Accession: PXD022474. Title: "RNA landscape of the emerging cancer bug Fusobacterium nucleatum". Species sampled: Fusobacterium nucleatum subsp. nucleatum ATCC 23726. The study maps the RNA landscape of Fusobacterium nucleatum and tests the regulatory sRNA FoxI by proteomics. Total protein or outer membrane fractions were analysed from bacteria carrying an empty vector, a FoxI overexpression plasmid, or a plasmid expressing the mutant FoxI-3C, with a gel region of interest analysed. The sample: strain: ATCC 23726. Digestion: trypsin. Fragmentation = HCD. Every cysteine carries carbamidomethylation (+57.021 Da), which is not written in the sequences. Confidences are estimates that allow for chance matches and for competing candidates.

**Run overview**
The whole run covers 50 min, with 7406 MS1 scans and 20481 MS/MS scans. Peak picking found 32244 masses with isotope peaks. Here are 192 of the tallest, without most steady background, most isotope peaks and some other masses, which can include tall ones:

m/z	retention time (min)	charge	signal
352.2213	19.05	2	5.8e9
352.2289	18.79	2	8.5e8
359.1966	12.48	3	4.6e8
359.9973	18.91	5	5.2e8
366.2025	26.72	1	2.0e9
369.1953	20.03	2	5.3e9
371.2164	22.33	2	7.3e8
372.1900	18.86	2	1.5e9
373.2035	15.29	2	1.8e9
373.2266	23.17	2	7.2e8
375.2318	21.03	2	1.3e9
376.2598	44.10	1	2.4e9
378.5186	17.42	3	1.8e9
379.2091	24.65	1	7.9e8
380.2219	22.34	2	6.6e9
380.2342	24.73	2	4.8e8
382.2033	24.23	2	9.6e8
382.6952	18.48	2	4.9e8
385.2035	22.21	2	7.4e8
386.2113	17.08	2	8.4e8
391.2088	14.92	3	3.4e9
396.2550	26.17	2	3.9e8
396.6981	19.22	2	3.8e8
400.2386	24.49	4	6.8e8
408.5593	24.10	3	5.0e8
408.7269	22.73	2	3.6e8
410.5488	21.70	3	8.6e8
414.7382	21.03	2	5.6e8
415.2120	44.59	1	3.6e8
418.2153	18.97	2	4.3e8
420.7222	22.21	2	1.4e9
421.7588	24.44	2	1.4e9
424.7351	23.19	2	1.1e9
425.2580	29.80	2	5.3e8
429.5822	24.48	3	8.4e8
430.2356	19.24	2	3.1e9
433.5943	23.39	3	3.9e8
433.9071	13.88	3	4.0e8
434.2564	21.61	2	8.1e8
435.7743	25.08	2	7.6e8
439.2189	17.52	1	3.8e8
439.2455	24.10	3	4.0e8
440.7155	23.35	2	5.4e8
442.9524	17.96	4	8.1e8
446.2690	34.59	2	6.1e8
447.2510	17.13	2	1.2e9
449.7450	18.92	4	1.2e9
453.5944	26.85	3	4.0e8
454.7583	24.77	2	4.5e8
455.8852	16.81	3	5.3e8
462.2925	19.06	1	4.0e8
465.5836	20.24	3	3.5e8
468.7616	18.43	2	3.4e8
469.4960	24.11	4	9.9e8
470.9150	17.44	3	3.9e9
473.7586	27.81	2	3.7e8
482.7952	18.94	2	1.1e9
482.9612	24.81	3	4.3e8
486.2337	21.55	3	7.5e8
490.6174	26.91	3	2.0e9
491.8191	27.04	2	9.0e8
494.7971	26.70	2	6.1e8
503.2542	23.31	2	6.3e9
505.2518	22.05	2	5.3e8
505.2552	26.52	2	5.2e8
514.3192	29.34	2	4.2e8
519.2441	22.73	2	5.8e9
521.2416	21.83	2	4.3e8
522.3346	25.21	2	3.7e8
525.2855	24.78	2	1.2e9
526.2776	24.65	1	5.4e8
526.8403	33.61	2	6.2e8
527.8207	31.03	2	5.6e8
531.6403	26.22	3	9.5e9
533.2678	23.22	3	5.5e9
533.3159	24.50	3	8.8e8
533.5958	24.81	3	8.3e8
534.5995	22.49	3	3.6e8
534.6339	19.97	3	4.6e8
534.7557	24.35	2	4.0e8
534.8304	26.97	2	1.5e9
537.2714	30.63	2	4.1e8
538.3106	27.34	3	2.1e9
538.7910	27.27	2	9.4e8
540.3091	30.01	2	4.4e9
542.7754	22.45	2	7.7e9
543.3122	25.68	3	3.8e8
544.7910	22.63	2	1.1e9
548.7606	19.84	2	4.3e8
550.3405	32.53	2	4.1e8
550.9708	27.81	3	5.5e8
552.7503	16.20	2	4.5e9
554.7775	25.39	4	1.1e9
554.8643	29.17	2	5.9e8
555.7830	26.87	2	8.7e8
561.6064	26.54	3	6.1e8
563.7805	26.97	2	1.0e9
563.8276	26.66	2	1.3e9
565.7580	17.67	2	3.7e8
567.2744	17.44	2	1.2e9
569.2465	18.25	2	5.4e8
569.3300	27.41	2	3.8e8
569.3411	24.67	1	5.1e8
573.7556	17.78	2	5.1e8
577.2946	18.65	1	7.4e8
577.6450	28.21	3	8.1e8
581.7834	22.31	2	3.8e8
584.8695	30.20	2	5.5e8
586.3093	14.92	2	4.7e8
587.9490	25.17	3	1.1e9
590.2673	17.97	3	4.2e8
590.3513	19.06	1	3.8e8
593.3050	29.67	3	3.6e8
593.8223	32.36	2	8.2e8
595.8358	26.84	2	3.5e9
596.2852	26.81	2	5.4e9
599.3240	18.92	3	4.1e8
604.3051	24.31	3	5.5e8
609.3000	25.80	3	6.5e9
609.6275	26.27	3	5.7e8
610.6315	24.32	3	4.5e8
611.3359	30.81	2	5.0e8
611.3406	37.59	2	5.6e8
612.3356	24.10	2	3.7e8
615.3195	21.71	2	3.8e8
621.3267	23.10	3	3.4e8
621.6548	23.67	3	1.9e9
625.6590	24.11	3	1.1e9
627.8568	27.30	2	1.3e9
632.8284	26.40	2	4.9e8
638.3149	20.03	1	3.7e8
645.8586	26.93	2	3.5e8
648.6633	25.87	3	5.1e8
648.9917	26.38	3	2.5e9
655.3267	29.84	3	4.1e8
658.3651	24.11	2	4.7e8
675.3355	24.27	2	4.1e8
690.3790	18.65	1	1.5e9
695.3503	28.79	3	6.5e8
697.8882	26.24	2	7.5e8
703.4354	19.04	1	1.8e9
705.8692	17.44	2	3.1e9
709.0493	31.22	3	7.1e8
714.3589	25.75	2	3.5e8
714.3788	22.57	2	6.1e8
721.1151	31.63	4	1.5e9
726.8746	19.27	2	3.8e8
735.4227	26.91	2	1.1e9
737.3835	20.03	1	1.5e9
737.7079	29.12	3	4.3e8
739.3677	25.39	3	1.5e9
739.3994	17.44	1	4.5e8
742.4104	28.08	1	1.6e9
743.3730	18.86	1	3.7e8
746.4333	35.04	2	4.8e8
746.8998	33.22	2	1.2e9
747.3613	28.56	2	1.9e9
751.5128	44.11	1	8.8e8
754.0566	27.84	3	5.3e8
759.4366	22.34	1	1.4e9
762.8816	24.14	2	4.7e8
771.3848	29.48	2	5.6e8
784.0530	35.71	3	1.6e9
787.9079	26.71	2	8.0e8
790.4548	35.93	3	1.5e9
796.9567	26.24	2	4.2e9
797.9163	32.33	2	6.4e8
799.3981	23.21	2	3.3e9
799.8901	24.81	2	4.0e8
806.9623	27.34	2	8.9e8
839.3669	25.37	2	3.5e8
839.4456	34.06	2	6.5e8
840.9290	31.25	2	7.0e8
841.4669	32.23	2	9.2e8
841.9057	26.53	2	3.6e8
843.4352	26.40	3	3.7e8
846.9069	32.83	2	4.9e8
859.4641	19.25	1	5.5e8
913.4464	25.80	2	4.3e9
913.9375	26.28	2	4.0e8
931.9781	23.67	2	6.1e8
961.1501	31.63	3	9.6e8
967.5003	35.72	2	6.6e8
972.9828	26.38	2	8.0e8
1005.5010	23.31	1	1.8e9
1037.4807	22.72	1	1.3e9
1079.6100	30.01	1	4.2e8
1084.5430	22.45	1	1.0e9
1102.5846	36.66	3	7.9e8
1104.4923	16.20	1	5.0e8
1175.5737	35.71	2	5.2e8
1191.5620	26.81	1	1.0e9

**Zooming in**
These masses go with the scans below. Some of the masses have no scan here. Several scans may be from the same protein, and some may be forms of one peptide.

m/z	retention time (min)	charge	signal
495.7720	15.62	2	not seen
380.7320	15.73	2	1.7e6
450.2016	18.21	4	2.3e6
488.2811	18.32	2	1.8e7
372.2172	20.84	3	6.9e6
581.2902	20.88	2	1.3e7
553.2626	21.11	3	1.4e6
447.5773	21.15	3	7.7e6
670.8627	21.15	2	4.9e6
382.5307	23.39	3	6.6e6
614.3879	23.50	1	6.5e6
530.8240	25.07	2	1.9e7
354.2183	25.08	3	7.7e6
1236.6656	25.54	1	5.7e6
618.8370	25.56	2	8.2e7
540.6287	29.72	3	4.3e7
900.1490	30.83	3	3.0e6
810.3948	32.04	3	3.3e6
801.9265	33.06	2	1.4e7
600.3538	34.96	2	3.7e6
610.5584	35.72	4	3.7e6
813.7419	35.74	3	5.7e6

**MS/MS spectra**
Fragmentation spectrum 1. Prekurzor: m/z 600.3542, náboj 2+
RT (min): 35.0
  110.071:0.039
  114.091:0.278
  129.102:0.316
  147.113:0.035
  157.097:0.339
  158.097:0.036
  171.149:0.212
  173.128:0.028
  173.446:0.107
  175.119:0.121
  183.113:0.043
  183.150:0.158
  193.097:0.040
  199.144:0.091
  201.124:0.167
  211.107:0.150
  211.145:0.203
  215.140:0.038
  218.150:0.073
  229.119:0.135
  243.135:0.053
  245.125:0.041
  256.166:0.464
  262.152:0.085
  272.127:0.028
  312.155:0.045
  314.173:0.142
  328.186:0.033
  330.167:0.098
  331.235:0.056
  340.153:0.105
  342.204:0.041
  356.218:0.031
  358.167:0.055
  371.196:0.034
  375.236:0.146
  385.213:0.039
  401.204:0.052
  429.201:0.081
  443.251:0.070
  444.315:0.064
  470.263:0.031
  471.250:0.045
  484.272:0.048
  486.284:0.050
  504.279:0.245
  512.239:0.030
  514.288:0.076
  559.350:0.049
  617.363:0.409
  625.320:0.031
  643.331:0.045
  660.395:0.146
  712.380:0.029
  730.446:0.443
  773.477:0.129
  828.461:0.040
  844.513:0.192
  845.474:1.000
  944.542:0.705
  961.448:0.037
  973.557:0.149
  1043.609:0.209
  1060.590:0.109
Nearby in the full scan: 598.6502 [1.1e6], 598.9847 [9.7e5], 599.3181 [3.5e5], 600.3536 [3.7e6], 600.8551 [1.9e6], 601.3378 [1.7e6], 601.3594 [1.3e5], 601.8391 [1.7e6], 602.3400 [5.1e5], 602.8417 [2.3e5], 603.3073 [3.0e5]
Call: GVVVDILELSR
Certainty: firm
Protein: DNA-directed RNA polymerase subunit beta (rpoB, Q8RHI6)
Fragment ions: 175.119 is y1; 262.152 is y2; 375.236 is y3; 504.279 is y4; 617.363 is y5; 730.446 is y6; 845.474 is y7; 944.542 is y8; 1043.609 is y9; 157.097 is b2; 256.166 is b3; 470.263 is b5; 245.125 is y2-NH3; 129.102 is a2; 171.149 is int. VV-CO; 173.128 is int. LS-CO; 183.113 is int. LS-H2O; 199.144 is int. VV; 201.124 is int. LS; 215.140 is int. LE-CO; 229.119 is int. DI; 243.135 is int. LE; 312.155 is int. ELS-H2O; 314.173 is int. VVD; 328.186 is int. VDI; 330.167 is int. ELS; 342.204 is int. DIL; 356.218 is int. ILE; 443.251 is int. LELS

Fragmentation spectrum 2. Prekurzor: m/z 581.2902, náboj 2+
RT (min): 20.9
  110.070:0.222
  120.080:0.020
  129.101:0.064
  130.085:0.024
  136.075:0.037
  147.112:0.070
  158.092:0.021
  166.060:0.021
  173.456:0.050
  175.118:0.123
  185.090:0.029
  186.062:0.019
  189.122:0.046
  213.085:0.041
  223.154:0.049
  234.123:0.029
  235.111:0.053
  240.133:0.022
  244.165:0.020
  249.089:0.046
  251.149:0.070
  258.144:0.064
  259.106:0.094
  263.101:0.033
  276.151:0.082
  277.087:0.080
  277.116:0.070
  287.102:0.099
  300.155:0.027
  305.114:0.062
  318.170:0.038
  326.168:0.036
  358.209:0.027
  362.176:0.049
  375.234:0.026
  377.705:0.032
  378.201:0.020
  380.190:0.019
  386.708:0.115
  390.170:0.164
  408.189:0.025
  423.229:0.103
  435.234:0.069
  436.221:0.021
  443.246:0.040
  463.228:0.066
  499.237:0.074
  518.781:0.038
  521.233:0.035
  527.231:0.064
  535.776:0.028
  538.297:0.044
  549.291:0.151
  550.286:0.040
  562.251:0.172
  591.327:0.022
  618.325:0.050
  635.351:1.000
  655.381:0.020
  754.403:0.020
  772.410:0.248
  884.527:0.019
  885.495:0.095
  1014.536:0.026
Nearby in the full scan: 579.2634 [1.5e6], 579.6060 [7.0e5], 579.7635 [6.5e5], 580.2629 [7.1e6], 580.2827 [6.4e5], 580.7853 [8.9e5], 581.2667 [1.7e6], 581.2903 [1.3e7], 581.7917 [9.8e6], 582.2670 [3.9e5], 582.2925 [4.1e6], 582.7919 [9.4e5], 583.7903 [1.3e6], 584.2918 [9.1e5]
Call: M(ox)ELHPYTVR
Certainty: firm
Protein: glycerophosphodiester phosphodiesterase (glpQ, D5REY0)
Fragment ions: 175.118 is y1; 375.234 is y3; 538.297 is y4; 635.351 is y5; 772.410 is y6; 386.708 is y6²⁺; 885.495 is y7; 443.246 is y7²⁺; 1014.536 is y8; 277.087 is b2; 390.170 is b3; 527.231 is b4; 158.092 is y1-NH3; 358.209 is y3-NH3; 618.325 is y5-NH3; 754.403 is y6-H2O; 377.705 is y6-H2O²⁺; 378.201 is y6-NH3²⁺; 213.085 is b2-CH4SO; 463.228 is b4-CH4SO; 249.089 is a2; 362.176 is a3; 499.237 is a4; 549.291 is precursor-CH4SO²⁺; 223.154 is int. LH-CO; 251.149 is int. LH; 380.190 is int. ELH; 110.070 is Imm-H; 136.075 is Imm-Y

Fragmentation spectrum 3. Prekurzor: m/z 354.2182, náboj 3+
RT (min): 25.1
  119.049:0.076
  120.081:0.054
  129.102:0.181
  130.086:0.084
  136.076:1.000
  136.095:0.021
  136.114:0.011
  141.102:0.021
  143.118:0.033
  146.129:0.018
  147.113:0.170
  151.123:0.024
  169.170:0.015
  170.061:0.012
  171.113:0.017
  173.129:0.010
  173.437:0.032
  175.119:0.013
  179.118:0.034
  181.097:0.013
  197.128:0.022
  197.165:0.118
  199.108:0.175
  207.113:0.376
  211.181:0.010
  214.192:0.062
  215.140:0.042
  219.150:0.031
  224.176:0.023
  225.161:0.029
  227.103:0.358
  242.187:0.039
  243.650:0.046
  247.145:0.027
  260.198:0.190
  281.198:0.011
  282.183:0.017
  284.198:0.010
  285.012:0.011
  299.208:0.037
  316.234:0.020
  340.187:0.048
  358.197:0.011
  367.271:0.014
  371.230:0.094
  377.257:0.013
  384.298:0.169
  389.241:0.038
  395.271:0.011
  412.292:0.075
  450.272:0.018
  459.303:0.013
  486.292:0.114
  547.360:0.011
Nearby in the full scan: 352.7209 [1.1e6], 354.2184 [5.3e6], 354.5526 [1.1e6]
Call: KIGIYPEIK
Certainty: firm
Protein: glycerophosphodiester phosphodiesterase (glpQ, D5REY0)
Fragment ions: 147.113 is y1; 260.198 is y2; 389.241 is y3; 486.292 is y4; 243.650 is y4²⁺; 242.187 is b2; 299.208 is b3; 412.292 is b4; 129.102 is y1-H2O; 130.086 is y1-NH3; 371.230 is y3-H2O; 224.176 is b2-H2O; 225.161 is b2-NH3; 281.198 is b3-H2O; 282.183 is b3-NH3; 141.102 is b3-H2O²⁺; 395.271 is b4-NH3; 214.192 is a2; 384.298 is a4; 143.118 is int. IG-CO; 171.113 is int. IG; 199.108 is int. PE-CO; 227.103 is int. PE; 284.198 is int. IGI; 340.187 is int. PEI; 136.076 is Imm-Y

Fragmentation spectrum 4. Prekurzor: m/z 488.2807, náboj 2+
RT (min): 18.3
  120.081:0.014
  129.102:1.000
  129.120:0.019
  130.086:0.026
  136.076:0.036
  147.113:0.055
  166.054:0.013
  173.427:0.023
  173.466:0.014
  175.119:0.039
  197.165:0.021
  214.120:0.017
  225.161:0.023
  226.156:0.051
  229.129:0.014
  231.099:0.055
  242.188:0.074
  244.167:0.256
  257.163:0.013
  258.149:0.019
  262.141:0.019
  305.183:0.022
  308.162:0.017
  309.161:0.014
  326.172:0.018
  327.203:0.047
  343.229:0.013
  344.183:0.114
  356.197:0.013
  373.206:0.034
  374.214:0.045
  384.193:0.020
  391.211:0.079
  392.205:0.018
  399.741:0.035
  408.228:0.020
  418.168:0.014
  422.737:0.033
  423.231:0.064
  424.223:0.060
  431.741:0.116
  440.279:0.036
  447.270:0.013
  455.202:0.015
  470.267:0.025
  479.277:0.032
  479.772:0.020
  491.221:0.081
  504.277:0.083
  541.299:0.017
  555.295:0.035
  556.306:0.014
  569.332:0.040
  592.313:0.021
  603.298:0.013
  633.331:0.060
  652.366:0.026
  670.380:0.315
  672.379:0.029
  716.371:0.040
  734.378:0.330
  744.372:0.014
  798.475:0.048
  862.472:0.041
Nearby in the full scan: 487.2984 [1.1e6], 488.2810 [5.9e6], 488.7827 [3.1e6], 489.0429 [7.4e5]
Call: IKTELM(ox)PK
Certainty: firm
Protein: glycerophosphodiester phosphodiesterase (glpQ, D5REY0)
Fragment ions: 147.113 is y1; 244.167 is y2; 633.331 is y5; 734.378 is y6; 862.472 is y7; 431.741 is y7²⁺; 242.188 is b2; 129.102 is y1-H2O; 130.086 is y1-NH3; 226.156 is y2-H2O; 327.203 is y3-CH4SO; 569.332 is y5-CH4SO; 308.162 is y5-H2O²⁺; 670.380 is y6-CH4SO; 716.371 is y6-H2O; 798.475 is y7-CH4SO; 399.741 is y7-CH4SO²⁺; 422.737 is y7-H2O²⁺; 423.231 is y7-NH3²⁺; 225.161 is b2-NH3; 479.277 is precursor-H2O²⁺; 479.772 is precursor-NH3²⁺; 326.172 is int. TEL-H2O; 344.183 is int. TEL; 491.221 is int. TELM(ox)

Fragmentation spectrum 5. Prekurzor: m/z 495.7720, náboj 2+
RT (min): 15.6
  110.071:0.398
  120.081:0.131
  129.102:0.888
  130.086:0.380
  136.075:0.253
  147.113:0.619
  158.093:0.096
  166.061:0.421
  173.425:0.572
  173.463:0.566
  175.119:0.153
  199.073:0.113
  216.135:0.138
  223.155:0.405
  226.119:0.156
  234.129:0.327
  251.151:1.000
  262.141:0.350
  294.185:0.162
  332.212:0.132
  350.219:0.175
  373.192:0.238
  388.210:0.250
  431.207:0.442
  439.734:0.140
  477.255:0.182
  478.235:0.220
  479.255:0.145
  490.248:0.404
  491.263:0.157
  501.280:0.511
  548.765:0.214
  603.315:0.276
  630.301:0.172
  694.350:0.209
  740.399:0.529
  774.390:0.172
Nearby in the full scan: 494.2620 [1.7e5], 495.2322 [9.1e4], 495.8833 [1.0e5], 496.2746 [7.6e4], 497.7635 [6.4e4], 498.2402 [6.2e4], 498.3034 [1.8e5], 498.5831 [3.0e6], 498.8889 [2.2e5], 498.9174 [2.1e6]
Call: LHHLVEDK
Certainty: fair
Protein: DNA-directed RNA polymerase subunit beta (rpoB, Q8RHI6), if the peptide is right
Fragment ions: 147.113 is y1; 262.141 is y2; 490.248 is y4; 740.399 is y6; 251.151 is b2; 388.210 is b3; 129.102 is y1-H2O; 130.086 is y1-NH3; 223.155 is a2; 350.219 is int. HLV; 110.071 is Imm-H

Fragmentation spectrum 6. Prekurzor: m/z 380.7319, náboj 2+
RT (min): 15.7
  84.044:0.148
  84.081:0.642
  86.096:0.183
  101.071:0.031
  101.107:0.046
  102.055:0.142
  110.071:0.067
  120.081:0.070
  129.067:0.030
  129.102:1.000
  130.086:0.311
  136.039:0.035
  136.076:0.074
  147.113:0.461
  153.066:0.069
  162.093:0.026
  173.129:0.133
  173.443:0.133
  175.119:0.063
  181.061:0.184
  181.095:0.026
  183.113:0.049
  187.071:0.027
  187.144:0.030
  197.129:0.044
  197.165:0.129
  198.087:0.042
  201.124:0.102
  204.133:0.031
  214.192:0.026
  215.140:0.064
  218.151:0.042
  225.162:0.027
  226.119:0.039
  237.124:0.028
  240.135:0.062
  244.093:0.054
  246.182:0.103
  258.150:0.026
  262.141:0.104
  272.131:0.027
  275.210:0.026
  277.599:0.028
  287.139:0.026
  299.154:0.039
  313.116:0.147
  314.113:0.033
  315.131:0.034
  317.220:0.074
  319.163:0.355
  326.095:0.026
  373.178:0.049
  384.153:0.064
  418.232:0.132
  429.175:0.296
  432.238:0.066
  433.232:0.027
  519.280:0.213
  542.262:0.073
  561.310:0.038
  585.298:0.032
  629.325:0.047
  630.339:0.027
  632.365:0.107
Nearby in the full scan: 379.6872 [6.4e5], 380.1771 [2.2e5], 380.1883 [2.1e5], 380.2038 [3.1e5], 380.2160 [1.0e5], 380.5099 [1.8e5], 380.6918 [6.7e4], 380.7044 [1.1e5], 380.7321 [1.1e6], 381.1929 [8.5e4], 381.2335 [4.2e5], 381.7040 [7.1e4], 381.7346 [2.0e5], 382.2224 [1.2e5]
Call: KITVGDK
Certainty: firm
Protein: DNA-directed RNA polymerase subunit beta (rpoB, Q8RHI6)
Fragment ions: 147.113 is y1; 262.141 is y2; 319.163 is y3; 418.232 is y4; 519.280 is y5; 632.365 is y6; 129.102 is y1-H2O; 130.086 is y1-NH3; 225.162 is b2-NH3; 101.107 is a1; 214.192 is a2; 84.081 is Imm-K-NH3; 86.096 is Imm-L/I

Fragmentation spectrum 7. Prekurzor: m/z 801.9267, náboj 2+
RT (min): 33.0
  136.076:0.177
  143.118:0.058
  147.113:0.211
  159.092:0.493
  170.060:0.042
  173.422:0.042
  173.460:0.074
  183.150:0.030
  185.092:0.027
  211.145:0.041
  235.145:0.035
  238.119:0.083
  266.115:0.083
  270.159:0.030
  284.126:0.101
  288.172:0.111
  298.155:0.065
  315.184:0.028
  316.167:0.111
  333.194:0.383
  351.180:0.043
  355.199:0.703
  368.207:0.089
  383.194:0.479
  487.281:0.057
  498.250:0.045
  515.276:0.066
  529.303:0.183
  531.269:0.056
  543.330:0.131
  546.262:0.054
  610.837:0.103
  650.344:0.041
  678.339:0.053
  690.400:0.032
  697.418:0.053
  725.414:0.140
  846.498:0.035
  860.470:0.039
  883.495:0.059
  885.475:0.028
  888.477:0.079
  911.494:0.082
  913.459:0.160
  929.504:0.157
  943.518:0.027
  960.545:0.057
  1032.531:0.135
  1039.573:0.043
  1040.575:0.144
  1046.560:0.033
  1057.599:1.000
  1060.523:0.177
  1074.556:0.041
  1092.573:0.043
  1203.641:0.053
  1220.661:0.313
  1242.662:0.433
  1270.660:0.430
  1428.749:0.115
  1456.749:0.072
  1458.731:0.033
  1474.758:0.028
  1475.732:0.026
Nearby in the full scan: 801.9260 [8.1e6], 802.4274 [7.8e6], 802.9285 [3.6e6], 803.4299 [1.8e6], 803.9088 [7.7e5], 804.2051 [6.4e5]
Call: (pyro)-QTAVYPNRFPLWK
Certainty: firm
Protein: glycerophosphodiester phosphodiesterase (glpQ, D5REY0)
Fragment ions: 147.113 is y1; 333.194 is y2; 543.330 is y4; 690.400 is y5; 846.498 is y6; 960.545 is y7; 1057.599 is y8; 529.303 is y8²⁺; 1220.661 is y9; 610.837 is y9²⁺; 284.126 is b3; 383.194 is b4; 546.262 is b5; 913.459 is b8; 1060.523 is b9; 1270.660 is b11; 1456.749 is b12; 315.184 is y2-H2O; 316.167 is y2-NH3; 943.518 is y7-NH3; 1040.575 is y8-NH3; 1203.641 is y9-NH3; 266.115 is b3-H2O; 185.092 is a2; 355.199 is a4; 1032.531 is a9; 1242.662 is a11; 1428.749 is a12; 183.150 is int. PL-CO; 211.145 is int. PL; 368.207 is int. PNR; 515.276 is int. PNRF; 531.269 is int. YPNR; 725.414 is int. PNRFPL; 136.076 is Imm-Y; 159.092 is Imm-W

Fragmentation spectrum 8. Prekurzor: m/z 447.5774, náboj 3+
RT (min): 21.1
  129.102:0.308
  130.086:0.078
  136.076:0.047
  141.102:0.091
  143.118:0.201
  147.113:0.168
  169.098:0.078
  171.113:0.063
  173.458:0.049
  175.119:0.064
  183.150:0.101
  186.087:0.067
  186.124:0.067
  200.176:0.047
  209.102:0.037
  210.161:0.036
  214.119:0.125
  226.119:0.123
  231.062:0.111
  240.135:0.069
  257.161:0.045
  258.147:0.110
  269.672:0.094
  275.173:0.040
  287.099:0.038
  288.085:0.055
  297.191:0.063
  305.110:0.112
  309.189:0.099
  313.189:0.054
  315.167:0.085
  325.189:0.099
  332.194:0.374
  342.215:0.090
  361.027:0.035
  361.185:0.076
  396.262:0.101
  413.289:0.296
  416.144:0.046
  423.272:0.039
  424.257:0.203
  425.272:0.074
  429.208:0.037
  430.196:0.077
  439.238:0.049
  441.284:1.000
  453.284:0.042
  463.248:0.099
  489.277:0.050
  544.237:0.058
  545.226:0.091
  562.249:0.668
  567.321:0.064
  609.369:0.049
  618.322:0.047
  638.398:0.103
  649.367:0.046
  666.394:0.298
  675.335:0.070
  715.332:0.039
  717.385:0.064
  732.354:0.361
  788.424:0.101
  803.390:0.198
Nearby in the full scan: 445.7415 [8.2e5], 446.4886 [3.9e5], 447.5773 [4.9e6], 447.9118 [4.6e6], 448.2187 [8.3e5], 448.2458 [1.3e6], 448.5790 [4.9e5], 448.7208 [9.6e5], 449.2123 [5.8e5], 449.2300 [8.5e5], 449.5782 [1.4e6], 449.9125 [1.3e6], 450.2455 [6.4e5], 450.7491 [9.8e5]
Call: KVNVPAGIDDGQK
Certainty: firm
Protein: Chaperone protein DnaJ (dnaJ, Q8RH03)
Fragment ions: 147.113 is y1; 275.173 is y2; 332.194 is y3; 562.249 is y5; 675.335 is y6; 732.354 is y7; 803.390 is y8; 342.215 is b3; 441.284 is b4; 269.672 is b5²⁺; 609.369 is b6; 666.394 is b7; 129.102 is y1-H2O; 130.086 is y1-NH3; 257.161 is y2-H2O; 258.147 is y2-NH3; 315.167 is y3-NH3; 429.208 is y4-H2O; 430.196 is y4-NH3; 544.237 is y5-H2O; 545.226 is y5-NH3; 715.332 is y7-NH3; 210.161 is b2-H2O; 325.189 is b3-NH3; 423.272 is b4-H2O; 424.257 is b4-NH3; 649.367 is b7-NH3; 200.176 is a2; 413.289 is a4; 638.398 is a7; 141.102 is int. PA-CO; 143.118 is int. GI-CO; 169.098 is int. PA; 171.113 is int. GI; 186.087 is int. GQ; 186.124 is int. VN-CO; 214.119 is int. VN; 226.119 is int. PAG; 231.062 is int. DD; 288.085 is int. DDG; 313.189 is int. VNV; 416.144 is int. DDGQ

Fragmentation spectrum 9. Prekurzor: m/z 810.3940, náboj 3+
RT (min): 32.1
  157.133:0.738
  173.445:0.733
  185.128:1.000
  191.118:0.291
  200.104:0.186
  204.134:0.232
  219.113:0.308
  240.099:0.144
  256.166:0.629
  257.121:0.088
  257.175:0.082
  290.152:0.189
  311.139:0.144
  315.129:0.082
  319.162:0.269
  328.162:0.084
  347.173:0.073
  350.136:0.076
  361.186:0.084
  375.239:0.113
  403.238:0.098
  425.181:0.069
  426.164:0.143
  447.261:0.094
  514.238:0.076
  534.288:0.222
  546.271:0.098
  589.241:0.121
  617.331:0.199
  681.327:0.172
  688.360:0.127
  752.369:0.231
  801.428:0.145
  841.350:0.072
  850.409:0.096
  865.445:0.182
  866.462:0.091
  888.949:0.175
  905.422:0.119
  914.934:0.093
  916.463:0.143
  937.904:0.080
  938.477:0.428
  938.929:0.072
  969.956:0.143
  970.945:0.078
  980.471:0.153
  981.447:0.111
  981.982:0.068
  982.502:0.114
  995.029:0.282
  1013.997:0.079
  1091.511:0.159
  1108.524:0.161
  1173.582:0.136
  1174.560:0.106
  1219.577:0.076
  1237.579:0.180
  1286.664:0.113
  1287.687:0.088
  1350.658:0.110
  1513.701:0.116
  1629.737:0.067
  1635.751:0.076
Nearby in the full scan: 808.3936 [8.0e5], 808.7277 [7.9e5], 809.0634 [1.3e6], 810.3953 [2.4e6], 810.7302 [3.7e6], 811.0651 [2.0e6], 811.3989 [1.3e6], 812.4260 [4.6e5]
Call: ALAFAQQADYLEQDLAM(ox)SKDGK
Certainty: firm
Protein: glycerophosphodiester phosphodiesterase (glpQ, D5REY0)
Fragment ions: 204.134 is y2; 319.162 is y3; 447.261 is y4; 534.288 is y5; 681.327 is y6; 752.369 is y7; 865.445 is y8; 980.471 is y9; 1108.524 is y10; 1237.579 is y11; 1350.658 is y12; 1513.701 is y13; 850.409 is y15²⁺; 185.128 is b2; 256.166 is b3; 403.238 is b4; 801.428 is b8; 916.463 is b9; 617.331 is y6-CH4SO; 688.360 is y7-CH4SO; 1091.511 is y10-NH3; 1173.582 is y11-CH4SO; 1219.577 is y11-H2O; 1286.664 is y12-CH4SO; 905.422 is y16-H2O²⁺; 969.956 is y17-NH3²⁺; 157.133 is a2; 375.239 is a4; 191.118 is int. AF-CO; 200.104 is int. AQ; 219.113 is int. AF; 290.152 is int. AFA; 315.129 is int. QAD; 328.162 is int. AQQ; 347.173 is int. FAQ; 350.136 is int. ADY

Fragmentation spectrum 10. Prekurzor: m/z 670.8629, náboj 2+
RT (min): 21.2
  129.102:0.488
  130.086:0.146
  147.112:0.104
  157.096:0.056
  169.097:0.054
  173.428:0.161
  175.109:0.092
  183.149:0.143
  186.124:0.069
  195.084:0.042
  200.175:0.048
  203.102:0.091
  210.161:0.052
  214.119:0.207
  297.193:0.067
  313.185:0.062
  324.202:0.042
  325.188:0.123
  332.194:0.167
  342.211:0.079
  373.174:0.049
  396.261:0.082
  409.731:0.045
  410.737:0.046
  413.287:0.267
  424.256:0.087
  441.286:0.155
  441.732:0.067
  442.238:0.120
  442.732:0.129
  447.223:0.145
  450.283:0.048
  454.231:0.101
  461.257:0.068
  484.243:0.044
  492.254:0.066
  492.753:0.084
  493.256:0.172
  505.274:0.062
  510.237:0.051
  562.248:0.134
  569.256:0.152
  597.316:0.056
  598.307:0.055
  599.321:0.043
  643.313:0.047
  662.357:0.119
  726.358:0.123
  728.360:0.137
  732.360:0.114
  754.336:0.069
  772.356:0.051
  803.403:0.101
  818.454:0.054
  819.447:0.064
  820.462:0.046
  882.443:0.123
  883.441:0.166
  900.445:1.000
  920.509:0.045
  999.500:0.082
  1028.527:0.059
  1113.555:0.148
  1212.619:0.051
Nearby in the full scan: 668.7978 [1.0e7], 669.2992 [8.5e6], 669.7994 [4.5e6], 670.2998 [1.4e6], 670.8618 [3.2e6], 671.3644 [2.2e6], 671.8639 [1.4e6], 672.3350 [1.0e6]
Same neutral mass as scan 8, in a different charge state and at about the same time. Shared peaks include that scan's b3, b4, y1, y3, y5, y7 and y8.
Call: KVNVPAGIDDGQK
Certainty: firm
Protein: Chaperone protein DnaJ (dnaJ, Q8RH03)
Fragment ions: 147.112 is y1; 332.194 is y3; 447.223 is y4; 562.248 is y5; 732.360 is y7; 803.403 is y8; 900.445 is y9; 999.500 is y10; 1113.555 is y11; 1212.619 is y12; 342.211 is b3; 441.286 is b4; 505.274 is b10²⁺; 129.102 is y1-H2O; 130.086 is y1-NH3; 882.443 is y9-H2O; 598.307 is y12-NH3²⁺; 210.161 is b2-H2O; 324.202 is b3-H2O; 325.188 is b3-NH3; 424.256 is b4-NH3; 200.175 is a2; 413.287 is a4; 662.357 is precursor-NH3²⁺; 169.097 is int. PA; 186.124 is int. VN-CO; 214.119 is int. VN; 313.185 is int. VNV; 454.231 is int. PAGID; 569.256 is int. PAGIDD

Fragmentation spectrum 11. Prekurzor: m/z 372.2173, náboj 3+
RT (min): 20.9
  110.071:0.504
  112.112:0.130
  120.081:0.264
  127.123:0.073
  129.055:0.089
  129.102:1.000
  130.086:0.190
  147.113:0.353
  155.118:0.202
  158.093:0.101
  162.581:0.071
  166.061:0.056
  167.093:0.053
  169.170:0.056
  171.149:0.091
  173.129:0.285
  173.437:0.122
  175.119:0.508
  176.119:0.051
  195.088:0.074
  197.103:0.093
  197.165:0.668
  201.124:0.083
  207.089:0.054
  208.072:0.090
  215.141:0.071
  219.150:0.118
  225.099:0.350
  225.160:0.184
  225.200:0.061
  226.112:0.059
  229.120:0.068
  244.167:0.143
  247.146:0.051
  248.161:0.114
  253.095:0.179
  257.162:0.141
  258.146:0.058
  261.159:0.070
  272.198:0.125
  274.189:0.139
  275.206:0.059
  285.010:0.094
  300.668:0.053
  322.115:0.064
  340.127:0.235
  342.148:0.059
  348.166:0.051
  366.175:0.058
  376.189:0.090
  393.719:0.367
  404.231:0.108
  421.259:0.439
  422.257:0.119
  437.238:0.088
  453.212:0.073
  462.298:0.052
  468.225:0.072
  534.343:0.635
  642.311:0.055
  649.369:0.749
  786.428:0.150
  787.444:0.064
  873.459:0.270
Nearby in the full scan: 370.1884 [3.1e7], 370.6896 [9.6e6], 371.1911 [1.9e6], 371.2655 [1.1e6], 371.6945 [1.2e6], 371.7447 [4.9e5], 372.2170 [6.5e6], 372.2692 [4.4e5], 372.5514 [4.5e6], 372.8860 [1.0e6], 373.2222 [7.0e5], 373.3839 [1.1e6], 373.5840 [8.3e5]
Call: IKSHDIFVR
Certainty: firm
Protein: Chaperone protein DnaJ (dnaJ, Q8RH03)
Fragment ions: 175.119 is y1; 274.189 is y2; 421.259 is y3; 534.343 is y4; 649.369 is y5; 786.428 is y6; 393.719 is y6²⁺; 873.459 is y7; 437.238 is y7²⁺; 158.093 is y1-NH3; 257.162 is y2-NH3; 404.231 is y3-NH3; 225.160 is b2-NH3; 197.103 is int. SH-CO; 201.124 is int. DI-CO; 207.089 is int. SH-H2O; 219.150 is int. FV-CO; 225.099 is int. SH; 229.120 is int. DI; 247.146 is int. FV; 253.095 is int. HD; 261.159 is int. IF; 322.115 is int. SHD-H2O; 340.127 is int. SHD; 376.189 is int. DIF; 453.212 is int. SHDI; 468.225 is int. KSHD; 110.071 is Imm-H; 120.081 is Imm-F

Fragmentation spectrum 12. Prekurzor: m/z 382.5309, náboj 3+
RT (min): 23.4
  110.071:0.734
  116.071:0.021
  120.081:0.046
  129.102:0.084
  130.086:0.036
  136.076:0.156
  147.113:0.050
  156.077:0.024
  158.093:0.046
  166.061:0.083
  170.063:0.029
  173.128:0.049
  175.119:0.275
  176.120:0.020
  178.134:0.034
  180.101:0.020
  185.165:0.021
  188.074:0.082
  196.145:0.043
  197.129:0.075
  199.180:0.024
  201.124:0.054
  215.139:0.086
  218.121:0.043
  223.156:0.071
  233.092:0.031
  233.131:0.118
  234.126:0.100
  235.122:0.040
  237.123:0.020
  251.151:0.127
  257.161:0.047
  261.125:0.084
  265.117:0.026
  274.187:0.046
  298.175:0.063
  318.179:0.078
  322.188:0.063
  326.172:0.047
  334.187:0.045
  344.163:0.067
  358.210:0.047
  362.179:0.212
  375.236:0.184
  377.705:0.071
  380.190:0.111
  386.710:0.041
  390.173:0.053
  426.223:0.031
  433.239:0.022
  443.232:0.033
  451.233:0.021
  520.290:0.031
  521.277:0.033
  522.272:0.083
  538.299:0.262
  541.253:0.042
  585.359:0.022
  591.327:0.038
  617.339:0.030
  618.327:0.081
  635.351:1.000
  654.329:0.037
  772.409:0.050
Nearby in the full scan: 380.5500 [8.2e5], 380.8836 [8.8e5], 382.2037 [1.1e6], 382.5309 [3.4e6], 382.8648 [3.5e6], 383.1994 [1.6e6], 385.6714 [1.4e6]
Against scan 2, the neutral mass is about 15.99 Da lighter. The peaks in common include that scan's y1, y3, y4, y5, y6 and y6²⁺.
Call: MELHPYTVR
Certainty: firm
Protein: glycerophosphodiester phosphodiesterase (glpQ, D5REY0)
Fragment ions: 175.119 is y1; 274.187 is y2; 375.236 is y3; 538.299 is y4; 635.351 is y5; 318.179 is y5²⁺; 772.409 is y6; 386.710 is y6²⁺; 158.093 is y1-NH3; 257.161 is y2-NH3; 358.210 is y3-NH3; 520.290 is y4-H2O; 521.277 is y4-NH3; 617.339 is y5-H2O; 618.327 is y5-NH3; 377.705 is y6-H2O²⁺; 233.092 is a2; 173.128 is int. TV-CO; 201.124 is int. TV; 223.156 is int. LH-CO; 233.131 is int. PY-CO; 237.123 is int. YT-CO; 251.151 is int. LH; 261.125 is int. PY; 265.117 is int. YT; 380.190 is int. ELH; 110.071 is Imm-H; 136.076 is Imm-Y

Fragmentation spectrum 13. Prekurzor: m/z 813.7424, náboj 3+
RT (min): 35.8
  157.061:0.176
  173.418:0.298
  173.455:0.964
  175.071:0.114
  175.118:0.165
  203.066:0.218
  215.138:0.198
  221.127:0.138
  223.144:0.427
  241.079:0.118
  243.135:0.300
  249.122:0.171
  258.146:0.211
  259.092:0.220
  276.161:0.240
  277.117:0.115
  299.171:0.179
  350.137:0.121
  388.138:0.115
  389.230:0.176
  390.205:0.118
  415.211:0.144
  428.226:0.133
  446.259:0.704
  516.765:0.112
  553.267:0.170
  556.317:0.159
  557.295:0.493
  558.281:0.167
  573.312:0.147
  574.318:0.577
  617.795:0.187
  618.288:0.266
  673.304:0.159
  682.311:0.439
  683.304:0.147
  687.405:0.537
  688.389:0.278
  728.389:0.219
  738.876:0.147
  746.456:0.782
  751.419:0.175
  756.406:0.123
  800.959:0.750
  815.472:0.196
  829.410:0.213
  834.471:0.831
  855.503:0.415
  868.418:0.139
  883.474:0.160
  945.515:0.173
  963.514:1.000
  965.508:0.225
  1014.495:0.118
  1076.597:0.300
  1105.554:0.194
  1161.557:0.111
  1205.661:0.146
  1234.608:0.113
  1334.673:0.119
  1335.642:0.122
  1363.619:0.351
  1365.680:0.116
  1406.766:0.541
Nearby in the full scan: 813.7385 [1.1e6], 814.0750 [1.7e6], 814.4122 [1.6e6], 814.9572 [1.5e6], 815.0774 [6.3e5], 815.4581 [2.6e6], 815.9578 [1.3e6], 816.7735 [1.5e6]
Call: SDFKLHTFEEEIEFIQGLEK
Certainty: firm
Protein: glycerophosphodiester phosphodiesterase (glpQ, D5REY0)
Fragment ions: 446.259 is y4; 574.318 is y5; 687.405 is y6; 834.471 is y7; 963.514 is y8; 1076.597 is y9; 1205.661 is y10; 1334.673 is y11; 203.066 is b2; 350.137 is b3; 829.410 is b7; 415.211 is b7²⁺; 553.267 is b9²⁺; 617.795 is b10²⁺; 1363.619 is b11; 682.311 is b11²⁺; 258.146 is y2-H2O; 556.317 is y5-H2O; 557.295 is y5-NH3; 945.515 is y8-H2O; 573.312 is b5-H2O; 673.304 is b11-H2O²⁺; 175.071 is a2; 215.138 is int. EI-CO; 221.127 is int. TF-CO; 243.135 is int. EI; 249.122 is int. TF; 259.092 is int. EE; 277.117 is int. FE; 299.171 is int. IQG; 388.138 is int. EEE; 390.205 is int. IEF

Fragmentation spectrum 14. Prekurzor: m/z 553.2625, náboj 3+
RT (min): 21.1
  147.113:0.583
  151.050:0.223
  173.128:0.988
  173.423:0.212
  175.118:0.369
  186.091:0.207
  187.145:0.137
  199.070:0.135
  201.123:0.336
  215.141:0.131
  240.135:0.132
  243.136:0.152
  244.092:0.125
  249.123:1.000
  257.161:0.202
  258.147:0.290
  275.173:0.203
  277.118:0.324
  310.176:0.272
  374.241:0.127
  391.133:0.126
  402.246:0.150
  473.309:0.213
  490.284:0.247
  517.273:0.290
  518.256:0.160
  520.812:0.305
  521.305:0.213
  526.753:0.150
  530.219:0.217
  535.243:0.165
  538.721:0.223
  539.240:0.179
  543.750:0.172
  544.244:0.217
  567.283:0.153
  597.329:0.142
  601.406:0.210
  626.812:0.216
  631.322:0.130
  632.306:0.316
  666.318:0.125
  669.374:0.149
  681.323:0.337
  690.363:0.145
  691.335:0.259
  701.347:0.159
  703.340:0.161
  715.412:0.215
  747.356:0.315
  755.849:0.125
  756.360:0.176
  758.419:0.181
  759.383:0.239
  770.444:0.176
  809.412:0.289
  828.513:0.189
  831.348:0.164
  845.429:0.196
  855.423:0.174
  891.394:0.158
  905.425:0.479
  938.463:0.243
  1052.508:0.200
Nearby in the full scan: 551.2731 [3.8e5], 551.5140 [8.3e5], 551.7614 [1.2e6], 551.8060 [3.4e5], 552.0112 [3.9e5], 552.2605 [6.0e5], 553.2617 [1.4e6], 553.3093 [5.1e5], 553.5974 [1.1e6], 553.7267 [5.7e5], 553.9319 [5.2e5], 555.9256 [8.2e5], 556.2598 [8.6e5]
Call: FEESLNEKNYEQK
Certainty: firm
Protein: Chaperone protein DnaJ (dnaJ, Q8RH03)
Fragment ions: 147.113 is y1; 275.173 is y2; 567.283 is y4; 681.323 is y5; 809.412 is y6; 938.463 is y7; 1052.508 is y8; 526.753 is y8²⁺; 626.812 is y10²⁺; 691.335 is y11²⁺; 755.849 is y12²⁺; 277.118 is b2; 257.161 is y2-H2O; 258.147 is y2-NH3; 747.356 is y12-NH3²⁺; 831.348 is b7-H2O; 249.123 is a2

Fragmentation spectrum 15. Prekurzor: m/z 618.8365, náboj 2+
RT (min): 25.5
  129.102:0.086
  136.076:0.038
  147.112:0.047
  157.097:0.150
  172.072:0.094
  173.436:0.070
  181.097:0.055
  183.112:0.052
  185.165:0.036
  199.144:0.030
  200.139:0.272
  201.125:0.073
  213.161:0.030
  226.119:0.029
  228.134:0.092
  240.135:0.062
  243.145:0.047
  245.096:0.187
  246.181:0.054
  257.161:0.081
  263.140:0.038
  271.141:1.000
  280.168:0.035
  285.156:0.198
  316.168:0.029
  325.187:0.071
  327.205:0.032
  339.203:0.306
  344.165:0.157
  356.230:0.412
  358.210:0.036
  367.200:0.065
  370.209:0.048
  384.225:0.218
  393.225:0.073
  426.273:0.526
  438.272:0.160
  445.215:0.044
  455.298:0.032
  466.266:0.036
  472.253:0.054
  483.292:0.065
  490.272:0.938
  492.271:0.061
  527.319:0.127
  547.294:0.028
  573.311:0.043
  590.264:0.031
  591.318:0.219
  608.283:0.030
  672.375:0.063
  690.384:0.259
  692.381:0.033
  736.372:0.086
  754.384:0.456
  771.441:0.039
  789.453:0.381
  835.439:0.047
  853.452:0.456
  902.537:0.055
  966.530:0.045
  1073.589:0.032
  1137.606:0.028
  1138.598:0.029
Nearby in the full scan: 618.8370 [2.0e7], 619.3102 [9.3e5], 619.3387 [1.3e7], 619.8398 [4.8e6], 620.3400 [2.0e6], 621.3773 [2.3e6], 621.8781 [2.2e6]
Call: VGNIVYTPM(ox)VK
Certainty: firm
Protein: glycerophosphodiester phosphodiesterase (glpQ, D5REY0)
Fragment ions: 147.112 is y1; 246.181 is y2; 490.272 is y4; 591.318 is y5; 754.384 is y6; 853.452 is y7; 966.530 is y8; 1137.606 is y10; 157.097 is b2; 271.141 is b3; 384.225 is b4; 483.292 is b5; 426.273 is y4-CH4SO; 527.319 is y5-CH4SO; 573.311 is y5-H2O; 690.384 is y6-CH4SO; 736.372 is y6-H2O; 789.453 is y7-CH4SO; 835.439 is y7-H2O; 902.537 is y8-CH4SO; 367.200 is b4-NH3; 466.266 is b5-NH3; 129.102 is a2; 243.145 is a3; 356.230 is a4; 455.298 is a5; 172.072 is int. GN; 185.165 is int. IV-CO; 200.139 is int. NI-CO; 213.161 is int. IV; 228.134 is int. NI; 245.096 is int. PM(ox); 263.140 is int. VY; 285.156 is int. GNI; 327.205 is int. NIV; 344.165 is int. PM(ox)V; 445.215 is int. TPM(ox)V; 136.076 is Imm-Y

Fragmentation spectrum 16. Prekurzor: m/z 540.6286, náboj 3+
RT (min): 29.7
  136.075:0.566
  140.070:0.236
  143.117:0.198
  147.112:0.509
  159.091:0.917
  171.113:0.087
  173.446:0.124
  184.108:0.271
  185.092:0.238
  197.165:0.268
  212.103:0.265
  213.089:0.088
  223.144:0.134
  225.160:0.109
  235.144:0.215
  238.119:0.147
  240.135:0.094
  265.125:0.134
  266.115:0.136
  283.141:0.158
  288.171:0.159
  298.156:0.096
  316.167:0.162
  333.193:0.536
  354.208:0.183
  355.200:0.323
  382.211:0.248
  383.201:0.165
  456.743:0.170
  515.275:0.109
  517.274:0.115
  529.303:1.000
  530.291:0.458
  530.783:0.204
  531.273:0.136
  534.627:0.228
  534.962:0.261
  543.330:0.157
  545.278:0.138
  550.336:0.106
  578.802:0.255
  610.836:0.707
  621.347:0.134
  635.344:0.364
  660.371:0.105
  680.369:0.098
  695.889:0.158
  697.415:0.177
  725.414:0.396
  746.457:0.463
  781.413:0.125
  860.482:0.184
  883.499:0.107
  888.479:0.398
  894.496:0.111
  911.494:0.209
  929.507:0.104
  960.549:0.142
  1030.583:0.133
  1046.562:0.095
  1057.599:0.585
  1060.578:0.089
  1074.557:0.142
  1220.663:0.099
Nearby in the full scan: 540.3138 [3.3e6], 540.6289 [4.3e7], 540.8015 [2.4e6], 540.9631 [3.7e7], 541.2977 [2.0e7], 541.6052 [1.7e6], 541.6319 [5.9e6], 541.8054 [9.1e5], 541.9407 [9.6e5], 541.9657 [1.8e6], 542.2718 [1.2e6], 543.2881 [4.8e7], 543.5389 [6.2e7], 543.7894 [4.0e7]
Against scan 7, the neutral mass is about 17.03 Da heavier. The peaks in common include that scan's y1, y2, y4, y7, y8, y8²⁺, y9 and y9²⁺.
Call: QTAVYPNRFPLWK
Certainty: firm
Protein: glycerophosphodiester phosphodiesterase (glpQ, D5REY0)
Fragment ions: 147.112 is y1; 333.193 is y2; 543.330 is y4; 960.549 is y7; 1057.599 is y8; 529.303 is y8²⁺; 1220.663 is y9; 610.836 is y9²⁺; 660.371 is y10²⁺; 695.889 is y11²⁺; 316.167 is y2-NH3; 212.103 is b2-H2O; 213.089 is b2-NH3; 283.141 is b3-H2O; 382.211 is b4-H2O; 545.278 is b5-H2O; 456.743 is b8-H2O²⁺; 578.802 is b10-H2O²⁺; 635.344 is b11-H2O²⁺; 534.627 is precursor-H2O³⁺; 534.962 is precursor-NH3³⁺; 143.117 is int. AV-CO; 171.113 is int. AV; 515.275 is int. PNRF; 531.273 is int. YPNR; 725.414 is int. PNRFPL; 136.075 is Imm-Y; 159.091 is Imm-W

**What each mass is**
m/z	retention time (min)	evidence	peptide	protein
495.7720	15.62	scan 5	LHHLVEDK (uncertain)	rpoB, if the peptide is right
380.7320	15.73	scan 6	KITVGDK	rpoB
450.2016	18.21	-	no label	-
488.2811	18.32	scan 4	IKTELM(ox)PK	glpQ
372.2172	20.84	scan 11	IKSHDIFVR	dnaJ
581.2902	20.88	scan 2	M(ox)ELHPYTVR	glpQ
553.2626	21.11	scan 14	FEESLNEKNYEQK	dnaJ
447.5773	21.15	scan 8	KVNVPAGIDDGQK	dnaJ
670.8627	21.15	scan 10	KVNVPAGIDDGQK	dnaJ
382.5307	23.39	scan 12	MELHPYTVR	glpQ
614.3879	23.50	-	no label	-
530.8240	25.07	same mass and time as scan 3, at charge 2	KIGIYPEIK	glpQ
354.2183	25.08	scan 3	KIGIYPEIK	glpQ
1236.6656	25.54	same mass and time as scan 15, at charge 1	VGNIVYTPM(ox)VK	glpQ
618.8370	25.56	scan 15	VGNIVYTPM(ox)VK	glpQ
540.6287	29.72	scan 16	QTAVYPNRFPLWK	glpQ
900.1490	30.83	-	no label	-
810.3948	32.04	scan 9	ALAFAQQADYLEQDLAM(ox)SKDGK	glpQ
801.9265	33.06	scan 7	(pyro)-QTAVYPNRFPLWK	glpQ
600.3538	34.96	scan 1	GVVVDILELSR	rpoB
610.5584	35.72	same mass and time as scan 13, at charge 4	SDFKLHTFEEEIEFIQGLEK	glpQ
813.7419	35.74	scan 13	SDFKLHTFEEEIEFIQGLEK	glpQ

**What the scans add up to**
- Scans 1 and 6: 2 peptides of DNA-directed RNA polymerase subunit beta (rpoB, Q8RHI6). These scans cover residues 877-887 and 910-916 of its 1184 residues. Scan 5 may belong here too.
- Scans 2, 3, 4, 7, 9, 12, 13, 15 and 16: 7 peptides of glycerophosphodiester phosphodiesterase (glpQ, D5REY0). These scans cover residues 46-67, 122-154, 159-167, 212-219, 286-296 and 303-311 of its 357 residues.
- Scans 8, 10, 11 and 14: 3 peptides of Chaperone protein DnaJ (dnaJ, Q8RH03). These scans cover residues 233-245, 270-278 and 364-376 of its 392 residues.